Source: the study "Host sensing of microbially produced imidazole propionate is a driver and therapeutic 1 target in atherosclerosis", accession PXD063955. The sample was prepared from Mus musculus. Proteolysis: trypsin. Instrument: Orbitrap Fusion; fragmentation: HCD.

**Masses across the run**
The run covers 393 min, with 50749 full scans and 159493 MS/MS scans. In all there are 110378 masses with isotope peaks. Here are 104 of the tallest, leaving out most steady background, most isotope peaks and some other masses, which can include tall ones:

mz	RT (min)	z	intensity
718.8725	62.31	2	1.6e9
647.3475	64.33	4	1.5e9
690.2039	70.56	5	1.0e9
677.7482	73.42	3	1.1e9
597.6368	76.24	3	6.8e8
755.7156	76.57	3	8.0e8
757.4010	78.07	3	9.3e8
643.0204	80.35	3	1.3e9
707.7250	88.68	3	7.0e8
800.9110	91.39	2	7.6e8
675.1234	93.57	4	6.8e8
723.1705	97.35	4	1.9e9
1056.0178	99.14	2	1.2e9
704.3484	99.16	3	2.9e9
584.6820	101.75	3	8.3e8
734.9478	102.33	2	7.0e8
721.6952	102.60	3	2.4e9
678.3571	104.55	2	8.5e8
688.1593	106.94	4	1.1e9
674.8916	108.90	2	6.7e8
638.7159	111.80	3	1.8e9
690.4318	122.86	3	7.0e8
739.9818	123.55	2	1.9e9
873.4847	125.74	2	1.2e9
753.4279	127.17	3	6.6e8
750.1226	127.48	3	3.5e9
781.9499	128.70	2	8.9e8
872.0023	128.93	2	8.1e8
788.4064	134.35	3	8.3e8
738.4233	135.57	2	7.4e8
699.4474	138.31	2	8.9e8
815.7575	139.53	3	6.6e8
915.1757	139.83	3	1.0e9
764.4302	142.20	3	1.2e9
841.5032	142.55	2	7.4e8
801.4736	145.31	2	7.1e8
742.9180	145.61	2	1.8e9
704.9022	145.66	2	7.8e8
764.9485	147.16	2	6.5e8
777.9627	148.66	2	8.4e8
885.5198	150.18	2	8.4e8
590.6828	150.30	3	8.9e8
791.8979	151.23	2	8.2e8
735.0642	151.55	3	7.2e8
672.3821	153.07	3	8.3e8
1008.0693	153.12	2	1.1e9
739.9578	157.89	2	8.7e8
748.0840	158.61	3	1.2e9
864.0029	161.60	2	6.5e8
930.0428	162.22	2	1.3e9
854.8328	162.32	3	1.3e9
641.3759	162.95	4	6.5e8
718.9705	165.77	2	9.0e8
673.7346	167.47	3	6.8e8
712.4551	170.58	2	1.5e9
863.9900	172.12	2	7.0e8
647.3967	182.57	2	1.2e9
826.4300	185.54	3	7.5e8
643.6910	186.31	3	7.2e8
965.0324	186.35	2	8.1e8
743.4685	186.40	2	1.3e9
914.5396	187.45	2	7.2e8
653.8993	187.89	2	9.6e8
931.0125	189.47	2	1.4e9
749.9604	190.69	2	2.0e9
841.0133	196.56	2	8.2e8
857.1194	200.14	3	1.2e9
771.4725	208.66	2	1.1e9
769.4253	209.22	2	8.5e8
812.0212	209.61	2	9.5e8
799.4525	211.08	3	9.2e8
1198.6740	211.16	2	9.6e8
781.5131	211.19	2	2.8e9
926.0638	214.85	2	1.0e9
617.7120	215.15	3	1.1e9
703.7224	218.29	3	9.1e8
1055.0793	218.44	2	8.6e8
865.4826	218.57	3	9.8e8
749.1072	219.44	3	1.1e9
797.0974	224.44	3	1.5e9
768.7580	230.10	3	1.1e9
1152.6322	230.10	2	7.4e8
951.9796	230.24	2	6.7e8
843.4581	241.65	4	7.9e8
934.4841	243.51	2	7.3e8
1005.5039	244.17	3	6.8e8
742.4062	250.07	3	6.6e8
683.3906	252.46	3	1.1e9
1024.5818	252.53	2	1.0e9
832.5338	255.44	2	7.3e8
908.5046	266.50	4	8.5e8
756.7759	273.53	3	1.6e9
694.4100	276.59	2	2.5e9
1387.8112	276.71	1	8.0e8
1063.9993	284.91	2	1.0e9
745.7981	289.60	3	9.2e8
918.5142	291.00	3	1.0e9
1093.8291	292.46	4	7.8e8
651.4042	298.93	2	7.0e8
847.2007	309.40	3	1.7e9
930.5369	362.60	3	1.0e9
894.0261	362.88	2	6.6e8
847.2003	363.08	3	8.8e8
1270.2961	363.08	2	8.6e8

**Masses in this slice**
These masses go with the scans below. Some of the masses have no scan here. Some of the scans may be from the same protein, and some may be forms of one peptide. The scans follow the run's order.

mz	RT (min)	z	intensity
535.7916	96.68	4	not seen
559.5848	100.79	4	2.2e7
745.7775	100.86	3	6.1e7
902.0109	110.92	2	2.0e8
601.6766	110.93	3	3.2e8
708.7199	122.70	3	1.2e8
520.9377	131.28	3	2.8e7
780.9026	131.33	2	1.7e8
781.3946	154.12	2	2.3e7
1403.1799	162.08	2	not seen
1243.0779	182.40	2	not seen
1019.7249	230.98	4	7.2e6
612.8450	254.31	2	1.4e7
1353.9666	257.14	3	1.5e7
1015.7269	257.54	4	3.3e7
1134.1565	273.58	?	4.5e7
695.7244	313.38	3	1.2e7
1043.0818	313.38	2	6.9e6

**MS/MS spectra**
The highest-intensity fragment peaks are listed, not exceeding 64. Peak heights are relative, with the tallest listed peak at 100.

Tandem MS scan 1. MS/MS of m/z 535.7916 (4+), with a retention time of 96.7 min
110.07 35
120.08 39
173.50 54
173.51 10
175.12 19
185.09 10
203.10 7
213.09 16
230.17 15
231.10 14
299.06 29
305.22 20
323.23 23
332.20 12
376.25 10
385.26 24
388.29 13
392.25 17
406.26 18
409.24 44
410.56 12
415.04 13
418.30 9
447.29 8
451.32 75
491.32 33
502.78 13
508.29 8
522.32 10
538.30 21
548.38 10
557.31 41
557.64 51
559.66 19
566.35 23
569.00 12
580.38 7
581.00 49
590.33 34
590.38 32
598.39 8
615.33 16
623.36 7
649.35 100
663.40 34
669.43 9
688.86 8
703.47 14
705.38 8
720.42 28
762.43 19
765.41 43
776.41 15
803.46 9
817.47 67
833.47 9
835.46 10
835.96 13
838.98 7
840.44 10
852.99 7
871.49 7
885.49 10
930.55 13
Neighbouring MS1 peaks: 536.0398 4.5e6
Shortlist:
- [TMTpro]-AASDIAM[Oxidation]TELPPTHPIR (confident)
Assigned peaks: 649.35 [b4], 817.47 [y7], 409.24 [y7++], 110.07 [Imm-H], 720.42 [y6], 385.26 [y3], 305.22 [cleaved tag], 762.43 [b5], 175.12 [y1], 930.55 [y8], 376.25 [b1], 522.32 [y4], 833.47 [b6], 447.29 [b2], 623.36 [y5]

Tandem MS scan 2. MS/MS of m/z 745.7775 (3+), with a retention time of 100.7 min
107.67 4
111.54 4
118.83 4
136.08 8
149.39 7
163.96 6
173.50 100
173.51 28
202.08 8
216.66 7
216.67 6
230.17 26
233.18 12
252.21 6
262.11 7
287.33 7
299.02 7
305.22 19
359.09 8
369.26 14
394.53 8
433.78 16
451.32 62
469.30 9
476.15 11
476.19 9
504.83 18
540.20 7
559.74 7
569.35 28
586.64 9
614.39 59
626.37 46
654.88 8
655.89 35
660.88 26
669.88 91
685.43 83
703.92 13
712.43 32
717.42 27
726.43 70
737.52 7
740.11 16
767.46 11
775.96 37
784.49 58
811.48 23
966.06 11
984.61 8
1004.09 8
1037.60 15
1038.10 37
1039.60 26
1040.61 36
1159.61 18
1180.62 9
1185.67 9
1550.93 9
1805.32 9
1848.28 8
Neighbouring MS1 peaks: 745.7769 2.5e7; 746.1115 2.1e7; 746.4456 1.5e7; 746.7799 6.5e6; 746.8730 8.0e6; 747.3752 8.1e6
Shortlist:
- [TMTpro]-K[TMTpro]EAAENSLVAYK[TMTpro] (confident)
Assigned peaks: 669.88 [b7++], 685.43 [y3], 726.43 [b8++], 451.32 [y1], 614.39 [y2], 784.49 [y4], 626.37 [b6++], 775.96 [b9++], 569.35 [b5++], 717.42 [b8-H2O++], 660.88 [b7-H2O++], 811.48 [b10++], 305.22 [cleaved tag], 504.83 [b4++], 433.78 [b2++], 740.11 [p-NH3+++], 369.26 [b1++], 1550.93 [b9], 469.30 [b3++], 136.08 [Imm-Y], 984.61 [y6], 202.08 [int NS], 737.52 [b1]

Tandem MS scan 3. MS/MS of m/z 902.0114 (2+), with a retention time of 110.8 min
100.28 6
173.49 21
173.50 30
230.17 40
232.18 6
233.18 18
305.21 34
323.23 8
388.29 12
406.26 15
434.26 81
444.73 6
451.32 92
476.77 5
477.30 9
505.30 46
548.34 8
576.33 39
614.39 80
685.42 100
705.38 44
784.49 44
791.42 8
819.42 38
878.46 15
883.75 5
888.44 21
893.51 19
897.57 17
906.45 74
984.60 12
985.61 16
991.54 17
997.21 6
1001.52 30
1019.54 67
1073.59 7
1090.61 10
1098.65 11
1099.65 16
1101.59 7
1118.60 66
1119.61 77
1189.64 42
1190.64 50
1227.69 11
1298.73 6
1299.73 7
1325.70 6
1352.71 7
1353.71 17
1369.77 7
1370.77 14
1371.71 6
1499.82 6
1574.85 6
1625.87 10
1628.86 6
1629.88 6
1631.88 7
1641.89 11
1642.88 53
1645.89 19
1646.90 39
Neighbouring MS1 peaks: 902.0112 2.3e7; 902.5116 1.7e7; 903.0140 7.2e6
Relative to scan 2, the neutral mass is about 432.30 Da lighter. The peaks in common include scan 2's y1, y2, y3, y4 and y6. Shifted by that mass: that scan's b9 to 1118.60 (b8 here).
Shortlist:
- [TMTpro]-EAAENSLVAYK[TMTpro] (confident)
Assigned peaks: 685.42 [y3], 451.32 [y1], 434.26 [b1], 614.39 [y2], 1119.61 [b8 M+1], 906.45 [b6], 1019.54 [b7], 1118.60 [b8], 1190.64 [b9 M+1], 505.30 [b2], 705.38 [b4], 784.49 [y4], 1189.64 [b9], 576.33 [b3], 819.42 [b5], 305.21 [cleaved tag], 1001.52 [b7-H2O], 888.44 [b6-H2O], 897.57 [y5], 991.54 [a7], 878.46 [a6], 406.26 [a1], 984.60 [y6], 1098.65 [y7], 1227.69 [y8], 1090.61 [a8], 477.30 [a2], 791.42 [a5], 548.34 [a3], 1352.71 [b10], 1299.73 [y9 M+1], 1369.77 [y10], 1298.73 [y9]

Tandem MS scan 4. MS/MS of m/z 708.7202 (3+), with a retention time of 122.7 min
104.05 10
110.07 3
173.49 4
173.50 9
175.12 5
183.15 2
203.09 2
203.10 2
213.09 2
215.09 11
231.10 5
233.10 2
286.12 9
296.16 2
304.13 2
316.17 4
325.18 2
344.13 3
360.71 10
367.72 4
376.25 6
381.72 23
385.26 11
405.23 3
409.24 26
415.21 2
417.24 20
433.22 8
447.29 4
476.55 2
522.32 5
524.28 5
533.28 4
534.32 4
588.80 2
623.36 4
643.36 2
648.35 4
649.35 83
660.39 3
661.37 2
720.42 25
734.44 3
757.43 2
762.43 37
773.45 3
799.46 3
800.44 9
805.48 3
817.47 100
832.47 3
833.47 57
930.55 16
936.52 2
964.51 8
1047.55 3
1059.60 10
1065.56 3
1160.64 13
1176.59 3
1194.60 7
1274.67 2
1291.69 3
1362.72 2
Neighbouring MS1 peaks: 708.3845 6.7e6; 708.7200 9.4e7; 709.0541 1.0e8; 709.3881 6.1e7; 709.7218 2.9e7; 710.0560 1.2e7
Against scan 1, the neutral mass is about 16.00 Da lighter. The peaks in common include that scan's y1, y3, y4, y5, y6, y7, y7++ and y8.
Shortlist:
- [TMTpro]-AASDIAMTELPPTHPIR (confident)
Assigned peaks: 817.47 [y7], 649.35 [b4], 833.47 [b6], 762.43 [b5], 409.24 [y7++], 720.42 [y6], 930.55 [y8], 1160.64 [y10], 215.09 [int MT-H2O], 385.26 [y3], 1059.60 [y9], 104.05 [Imm-M], 360.71 [y6++], 286.12 [int AMT-H2O], 800.44 [y7-NH3], 433.22 [int PPTH], 964.51 [b7], 1194.60 [b9], 376.25 [b1], 231.10 [int TE], 522.32 [y4], 175.12 [y1], 447.29 [b2], 623.36 [y5], 534.32 [b3], 734.44 [a5], 1176.59 [b9-H2O], 1291.69 [y11], 110.07 [Imm-H], 799.46 [y7-H2O], 1065.56 [b8], 805.48 [a6], 1047.55 [b8-H2O], 233.10 [int MT], 643.36 [int PPTHPI], 203.10 [int TE-CO], 296.16 [int PPT], 213.09 [int TE-H2O], 1274.67 [y11-NH3], 304.13 [int AMT], 203.09 [int AM], 936.52 [a7], 1362.72 [y12]

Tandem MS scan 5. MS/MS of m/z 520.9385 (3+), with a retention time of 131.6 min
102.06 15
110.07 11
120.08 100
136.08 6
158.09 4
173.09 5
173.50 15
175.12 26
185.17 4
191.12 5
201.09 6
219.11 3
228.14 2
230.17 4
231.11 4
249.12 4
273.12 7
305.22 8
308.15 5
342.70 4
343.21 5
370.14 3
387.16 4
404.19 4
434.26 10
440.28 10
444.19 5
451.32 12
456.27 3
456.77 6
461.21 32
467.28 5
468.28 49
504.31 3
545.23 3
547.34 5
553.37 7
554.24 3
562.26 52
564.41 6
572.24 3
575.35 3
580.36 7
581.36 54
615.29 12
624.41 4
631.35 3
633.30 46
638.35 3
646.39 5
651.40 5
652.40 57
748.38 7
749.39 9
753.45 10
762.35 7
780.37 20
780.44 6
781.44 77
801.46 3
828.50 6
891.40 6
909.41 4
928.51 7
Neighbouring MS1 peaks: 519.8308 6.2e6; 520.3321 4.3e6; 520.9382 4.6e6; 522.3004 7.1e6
Shortlist:
- [TMTpro]-YLAEFATGNDR (confident)
Assigned peaks: 120.08 [Imm-F], 781.44 [b4], 652.40 [b3], 581.36 [b2], 562.26 [y5], 468.28 [b1], 633.30 [y6], 461.21 [y4], 175.12 [y1], 780.37 [y7], 102.06 [Imm-E], 615.29 [y6-H2O], 440.28 [a1], 753.45 [a4], 305.22 [cleaved tag], 273.12 [y2-NH3], 928.51 [b5], 762.35 [y7-H2O], 553.37 [a2], 891.40 [y8-H2O], 136.08 [Imm-Y], 201.09 [int AE], 173.09 [int AT], 191.12 [int FA-CO], 308.15 [y6-H2O++], 444.19 [y4-NH3], 909.41 [y8], 158.09 [y1-NH3], 404.19 [y3], 624.41 [a3], 387.16 [y3-NH3], 545.23 [y5-NH3], 219.11 [int FA]

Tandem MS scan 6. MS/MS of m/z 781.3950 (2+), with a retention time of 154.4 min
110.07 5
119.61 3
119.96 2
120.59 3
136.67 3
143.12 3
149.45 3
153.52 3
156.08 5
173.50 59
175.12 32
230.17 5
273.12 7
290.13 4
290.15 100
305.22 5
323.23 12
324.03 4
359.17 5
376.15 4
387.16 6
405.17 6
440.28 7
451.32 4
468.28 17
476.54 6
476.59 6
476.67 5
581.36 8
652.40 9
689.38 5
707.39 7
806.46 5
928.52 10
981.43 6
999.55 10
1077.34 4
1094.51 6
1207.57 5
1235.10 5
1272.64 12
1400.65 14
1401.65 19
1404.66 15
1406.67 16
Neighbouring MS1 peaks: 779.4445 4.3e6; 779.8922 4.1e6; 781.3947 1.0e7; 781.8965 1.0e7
Against scan 5, the neutral mass is about 0.98 Da heavier. Shared peaks include that scan's b1, b2, b3, b5 and y1. Moved by the same mass: that scan's y3 to 405.17.
Shortlist:
- [TMTpro]-YLAEFATGN[Deamidated]DR (confident)
Assigned peaks: 290.15 [y2], 175.12 [y1], 468.28 [b1], 1272.64 [b9], 928.52 [b5], 999.55 [b6], 652.40 [b3], 581.36 [b2], 440.28 [a1], 273.12 [y2-NH3], 981.43 [y9], 387.16 [y3-H2O], 1094.51 [y10], 405.17 [y3], 305.22 [cleaved tag]

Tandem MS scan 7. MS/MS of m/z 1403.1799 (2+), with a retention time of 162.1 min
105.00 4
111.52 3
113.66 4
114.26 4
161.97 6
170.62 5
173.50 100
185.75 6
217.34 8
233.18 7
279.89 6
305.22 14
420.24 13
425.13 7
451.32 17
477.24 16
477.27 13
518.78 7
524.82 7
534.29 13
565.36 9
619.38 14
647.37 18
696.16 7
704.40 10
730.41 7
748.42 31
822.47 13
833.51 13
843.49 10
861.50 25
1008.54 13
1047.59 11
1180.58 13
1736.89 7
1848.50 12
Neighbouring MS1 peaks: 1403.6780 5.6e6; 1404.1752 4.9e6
Shortlist:
- [TMTpro]-DNLTLWTSDM[Oxidation]QGDGEEQNK[TMTpro] (confident)
Assigned peaks: 748.42 [b4], 861.50 [b5], 647.37 [b3], 451.32 [y1], 305.22 [cleaved tag], 619.38 [a3], 534.29 [b2], 833.51 [a5], 420.24 [b1], 1180.58 [y8], 822.47 [y4], 1047.59 [b6], 843.49 [b5-H2O], 565.36 [y2], 730.41 [b4-H2O]

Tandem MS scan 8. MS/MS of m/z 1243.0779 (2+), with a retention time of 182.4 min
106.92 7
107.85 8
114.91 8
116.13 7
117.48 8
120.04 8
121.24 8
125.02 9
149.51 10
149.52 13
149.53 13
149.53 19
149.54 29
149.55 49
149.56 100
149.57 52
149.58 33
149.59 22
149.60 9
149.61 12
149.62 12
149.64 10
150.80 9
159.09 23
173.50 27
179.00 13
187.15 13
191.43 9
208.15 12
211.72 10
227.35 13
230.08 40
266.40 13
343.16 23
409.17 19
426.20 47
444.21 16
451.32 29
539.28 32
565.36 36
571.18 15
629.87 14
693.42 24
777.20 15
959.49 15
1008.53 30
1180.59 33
Against scan 7, the neutral mass is about 320.20 Da lighter. Shared peaks include that scan's y1, y2 and y8.
Shortlist:
- DNLTLWTSDMQGDGEEQNK[TMTpro] (probable)
Assigned peaks: 426.20 [b4-H2O], 230.08 [b2], 565.36 [y2], 1180.59 [y8], 539.28 [b5-H2O], 1008.53 [y6], 451.32 [y1], 693.42 [y3], 159.09 [Imm-W], 343.16 [b3], 444.21 [b4]

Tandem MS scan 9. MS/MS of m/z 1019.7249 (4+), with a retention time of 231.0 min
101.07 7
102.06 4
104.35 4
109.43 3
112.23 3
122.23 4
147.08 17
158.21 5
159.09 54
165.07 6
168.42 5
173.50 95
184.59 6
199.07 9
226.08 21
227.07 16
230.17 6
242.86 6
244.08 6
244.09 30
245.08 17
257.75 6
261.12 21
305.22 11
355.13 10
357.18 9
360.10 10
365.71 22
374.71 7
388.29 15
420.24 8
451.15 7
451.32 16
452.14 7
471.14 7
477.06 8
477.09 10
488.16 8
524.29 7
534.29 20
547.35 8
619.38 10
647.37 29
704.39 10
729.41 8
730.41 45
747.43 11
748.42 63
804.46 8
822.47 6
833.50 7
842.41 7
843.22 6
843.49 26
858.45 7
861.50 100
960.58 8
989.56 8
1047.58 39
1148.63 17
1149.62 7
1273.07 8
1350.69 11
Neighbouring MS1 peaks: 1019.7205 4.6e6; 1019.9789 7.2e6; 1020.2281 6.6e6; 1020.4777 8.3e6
Compared with scan 7, this peptide measures about 1270.53 Da heavier. Recurring here: that scan's b1, b2, b3, b4, b5 and b6.
Shortlist:
- [TMTpro]-DNLTLWTSDM[Oxidation]QGDGEEQNK[TMTpro]EALQDVEDENQ (probable)
Assigned peaks: 861.50 [b5], 748.42 [b4], 159.09 [Imm-W], 730.41 [b4-H2O], 1047.58 [b6], 244.09 [y2-NH3], 647.37 [b3], 843.49 [b5-H2O], 261.12 [y2], 534.29 [b2], 147.08 [y1], 1148.63 [b7], 245.08 [int ED], 227.07 [int ED-H2O], 1350.69 [b9], 305.22 [cleaved tag], 619.38 [a3], 357.18 [int LQD], 804.46 [int EQNK[TMTpro]], 547.35 [int NK[TMTpro]], 420.24 [b1], 488.16 [y4-NH3], 101.07 [Imm-Q], 833.50 [a5], 451.15 [int TSDM[Oxidation]], 102.06 [Imm-E]

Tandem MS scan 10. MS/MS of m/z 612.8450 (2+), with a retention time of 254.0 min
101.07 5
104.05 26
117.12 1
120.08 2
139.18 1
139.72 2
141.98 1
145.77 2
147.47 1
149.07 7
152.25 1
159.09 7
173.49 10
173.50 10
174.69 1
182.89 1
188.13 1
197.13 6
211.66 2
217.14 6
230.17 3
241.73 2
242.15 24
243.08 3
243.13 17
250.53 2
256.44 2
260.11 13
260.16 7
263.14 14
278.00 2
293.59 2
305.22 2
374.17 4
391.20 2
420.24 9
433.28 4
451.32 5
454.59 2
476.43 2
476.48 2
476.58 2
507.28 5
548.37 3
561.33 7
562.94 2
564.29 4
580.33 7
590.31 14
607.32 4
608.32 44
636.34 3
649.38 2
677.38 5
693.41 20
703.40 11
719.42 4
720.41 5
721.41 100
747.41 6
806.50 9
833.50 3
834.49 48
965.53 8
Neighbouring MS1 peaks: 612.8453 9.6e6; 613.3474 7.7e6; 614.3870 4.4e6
Shortlist:
- [TMTpro]-DSTLIMQL (confident)
Assigned peaks: 721.41 [b4], 834.49 [b5], 608.32 [b3], 104.05 [Imm-M], 242.15 [y2-H2O], 693.41 [a4], 243.13 [y2-NH3], 590.31 [b3-H2O], 260.11 [int MQ], 703.40 [b4-H2O], 806.50 [a5], 420.24 [b1], 965.53 [b6], 260.16 [y2], 580.33 [a3], 101.07 [Imm-Q], 507.28 [b2], 374.17 [y3-NH3], 305.22 [cleaved tag], 391.20 [y3]

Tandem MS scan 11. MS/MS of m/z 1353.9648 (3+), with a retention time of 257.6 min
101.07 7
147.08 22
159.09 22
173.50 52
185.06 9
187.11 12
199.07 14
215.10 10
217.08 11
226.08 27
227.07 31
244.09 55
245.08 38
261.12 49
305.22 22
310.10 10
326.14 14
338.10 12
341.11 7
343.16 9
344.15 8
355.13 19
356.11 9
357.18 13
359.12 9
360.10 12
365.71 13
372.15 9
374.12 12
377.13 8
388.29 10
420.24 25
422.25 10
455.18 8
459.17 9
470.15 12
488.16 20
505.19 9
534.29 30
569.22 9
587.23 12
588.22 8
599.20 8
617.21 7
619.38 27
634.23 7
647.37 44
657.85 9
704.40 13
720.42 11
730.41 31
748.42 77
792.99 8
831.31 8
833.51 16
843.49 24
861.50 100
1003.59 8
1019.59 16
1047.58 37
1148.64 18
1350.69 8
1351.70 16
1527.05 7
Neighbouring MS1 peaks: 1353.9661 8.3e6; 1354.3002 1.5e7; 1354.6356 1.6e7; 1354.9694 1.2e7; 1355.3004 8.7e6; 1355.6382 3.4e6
Compared with scan 9, this peptide measures about 16.00 Da lighter. Shared peaks include that scan's b3, b4, b5, b6, b7, b9, y1 and y2.
Shortlist:
- [TMTpro]-DNLTLWTSDMQGDGEEQNK[TMTpro]EALQDVEDENQ (probable)
Assigned peaks: 861.50 [b5], 748.42 [b4], 244.09 [y2-NH3], 261.12 [y2], 647.37 [b3], 245.08 [int ED], 1047.58 [b6], 730.41 [b4-H2O], 227.07 [int ED-H2O], 534.29 [b2], 619.38 [a3], 420.24 [b1], 843.49 [b5-H2O], 159.09 [Imm-W], 305.22 [cleaved tag], 147.08 [y1], 488.16 [y4-NH3], 1148.64 [b7], 833.51 [a5], 1019.59 [a6], 326.14 [int DVE-H2O], 357.18 [int LQD], 187.11 [int DV-CO], 374.12 [int EDE], 720.42 [a4], 217.08 [int ED-CO], 215.10 [int DV], 505.19 [y4], 359.12 [int DEN], 356.11 [int EDE-H2O], 343.16 [int QDV], 372.15 [y3-H2O], 459.17 [int DVED], 344.15 [int DVE], 1350.69 [b9], 341.11 [int DEN-H2O], 617.21 [y5-NH3], 634.23 [y5], 101.07 [Imm-Q]

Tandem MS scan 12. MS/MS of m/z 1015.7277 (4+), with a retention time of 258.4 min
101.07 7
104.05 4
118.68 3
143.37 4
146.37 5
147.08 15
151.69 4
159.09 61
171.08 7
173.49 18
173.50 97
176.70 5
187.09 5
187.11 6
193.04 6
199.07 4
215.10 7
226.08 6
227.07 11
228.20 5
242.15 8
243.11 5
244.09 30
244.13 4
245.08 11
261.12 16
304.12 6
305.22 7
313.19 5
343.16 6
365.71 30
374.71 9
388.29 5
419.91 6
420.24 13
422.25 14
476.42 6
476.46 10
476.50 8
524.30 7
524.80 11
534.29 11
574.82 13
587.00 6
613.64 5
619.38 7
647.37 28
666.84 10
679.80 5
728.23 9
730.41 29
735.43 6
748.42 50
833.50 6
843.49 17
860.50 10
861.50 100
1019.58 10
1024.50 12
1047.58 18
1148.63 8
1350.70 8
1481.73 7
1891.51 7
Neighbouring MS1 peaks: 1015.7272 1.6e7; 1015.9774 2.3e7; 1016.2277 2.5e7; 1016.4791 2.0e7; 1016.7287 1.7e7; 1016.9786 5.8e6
Same neutral mass as scan 11, in a different charge state. Recurring here: scan 11's b3, b4, b5, b6, b7, b9, y1 and y2.
Shortlist:
- [TMTpro]-DNLTLWTSDMQGDGEEQNK[TMTpro]EALQDVEDENQ (probable)
Assigned peaks: 861.50 [b5], 159.09 [Imm-W], 748.42 [b4], 244.09 [y2-NH3], 730.41 [b4-H2O], 647.37 [b3], 1047.58 [b6], 843.49 [b5-H2O], 261.12 [y2], 147.08 [y1], 420.24 [b1], 227.07 [int ED-H2O], 245.08 [int ED], 534.29 [b2], 242.15 [int LQ], 1148.63 [b7], 1350.70 [b9], 215.10 [int DV], 1481.73 [b10], 101.07 [Imm-Q], 305.22 [cleaved tag], 619.38 [a3], 343.16 [int QDV], 833.50 [a5], 187.11 [int DV-CO], 304.12 [int TSD], 243.11 [y2-H2O], 104.05 [Imm-M]

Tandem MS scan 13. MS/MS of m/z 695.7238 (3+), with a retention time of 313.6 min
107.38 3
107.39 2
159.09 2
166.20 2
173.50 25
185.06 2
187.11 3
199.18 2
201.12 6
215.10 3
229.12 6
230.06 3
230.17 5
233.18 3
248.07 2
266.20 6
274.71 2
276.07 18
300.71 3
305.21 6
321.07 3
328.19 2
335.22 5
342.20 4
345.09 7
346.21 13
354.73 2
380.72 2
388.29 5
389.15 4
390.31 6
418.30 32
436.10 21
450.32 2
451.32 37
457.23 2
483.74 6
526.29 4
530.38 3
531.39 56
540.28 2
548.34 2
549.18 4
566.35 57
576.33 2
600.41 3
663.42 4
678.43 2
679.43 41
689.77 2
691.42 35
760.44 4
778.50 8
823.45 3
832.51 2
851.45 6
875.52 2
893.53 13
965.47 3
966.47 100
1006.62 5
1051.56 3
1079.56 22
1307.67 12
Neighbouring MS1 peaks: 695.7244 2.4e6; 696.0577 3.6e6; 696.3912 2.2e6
Shortlist:
- [TMTpro]-LIC[Carbamidomethyl]C[Carbamidomethyl]DILDVLDK[TMTpro] (confident)
Assigned peaks: 966.47 [b5], 566.35 [y2], 531.39 [b2], 679.43 [y3], 451.32 [y1], 691.42 [b3], 418.30 [b1], 1079.56 [b6], 436.10 [int C[Carbamidomethyl]C[Carbamidomethyl]D], 276.07 [int C[Carbamidomethyl]D], 893.53 [y5], 1307.67 [b8], 778.50 [y4], 229.12 [int DI], 305.21 [cleaved tag], 390.31 [a1], 201.12 [int DI-CO], 851.45 [b4], 1006.62 [y6], 342.20 [int DIL], 663.42 [a3], 549.18 [int IC[Carbamidomethyl]C[Carbamidomethyl]D], 389.15 [int C[Carbamidomethyl]DI], 187.11 [int DV-CO], 321.07 [int C[Carbamidomethyl]C[Carbamidomethyl]], 215.10 [int DV], 1051.56 [a6], 328.19 [int LDV], 548.34 [y2-H2O], 457.23 [int DILD], 875.52 [y5-H2O], 248.07 [int C[Carbamidomethyl]D-CO]

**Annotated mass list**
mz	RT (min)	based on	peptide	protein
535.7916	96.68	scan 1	[TMTpro]-AASDIAM[Oxidation]TELPPTHPIR	Ywhae
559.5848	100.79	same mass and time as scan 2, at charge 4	[TMTpro]-K[TMTpro]EAAENSLVAYK[TMTpro]	Ywhae
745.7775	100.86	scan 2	[TMTpro]-K[TMTpro]EAAENSLVAYK[TMTpro]	Ywhae
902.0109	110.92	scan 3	[TMTpro]-EAAENSLVAYK[TMTpro]	Ywhae
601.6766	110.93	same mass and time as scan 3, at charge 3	[TMTpro]-EAAENSLVAYK[TMTpro]	Ywhae
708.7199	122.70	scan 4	[TMTpro]-AASDIAMTELPPTHPIR	Ywhae
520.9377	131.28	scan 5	[TMTpro]-YLAEFATGNDR	Ywhae
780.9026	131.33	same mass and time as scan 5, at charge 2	[TMTpro]-YLAEFATGNDR	Ywhae
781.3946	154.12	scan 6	[TMTpro]-YLAEFATGN[Deamidated]DR	Ywhae
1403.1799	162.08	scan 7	[TMTpro]-DNLTLWTSDM[Oxidation]QGDGEEQNK[TMTpro]	Ywhae
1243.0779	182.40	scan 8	DNLTLWTSDMQGDGEEQNK[TMTpro]	Ywhae
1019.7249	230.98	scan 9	[TMTpro]-DNLTLWTSDM[Oxidation]QGDGEEQNK[TMTpro]EALQDVEDENQ	Ywhae
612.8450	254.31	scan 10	[TMTpro]-DSTLIMQL	Ywhae (or a close relative)
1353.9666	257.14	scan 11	[TMTpro]-DNLTLWTSDMQGDGEEQNK[TMTpro]EALQDVEDENQ	Ywhae
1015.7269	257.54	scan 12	[TMTpro]-DNLTLWTSDMQGDGEEQNK[TMTpro]EALQDVEDENQ	Ywhae
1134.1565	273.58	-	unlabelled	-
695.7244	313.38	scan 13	[TMTpro]-LIC[Carbamidomethyl]C[Carbamidomethyl]DILDVLDK[TMTpro]	Ywhae
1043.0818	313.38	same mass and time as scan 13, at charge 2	[TMTpro]-LIC[Carbamidomethyl]C[Carbamidomethyl]DILDVLDK[TMTpro]	Ywhae

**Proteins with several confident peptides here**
- Scans 1, 2, 3, 4, 5, 6, 7, 8, 9, 10, 11, 12 and 13: 8 peptides of 14-3-3 protein epsilon (Ywhae, P62259). These scans cover residues 95-106, 131-170, 216-223 and 226-255 of its 255 residues. 1 of the peptides could also come from a close relative.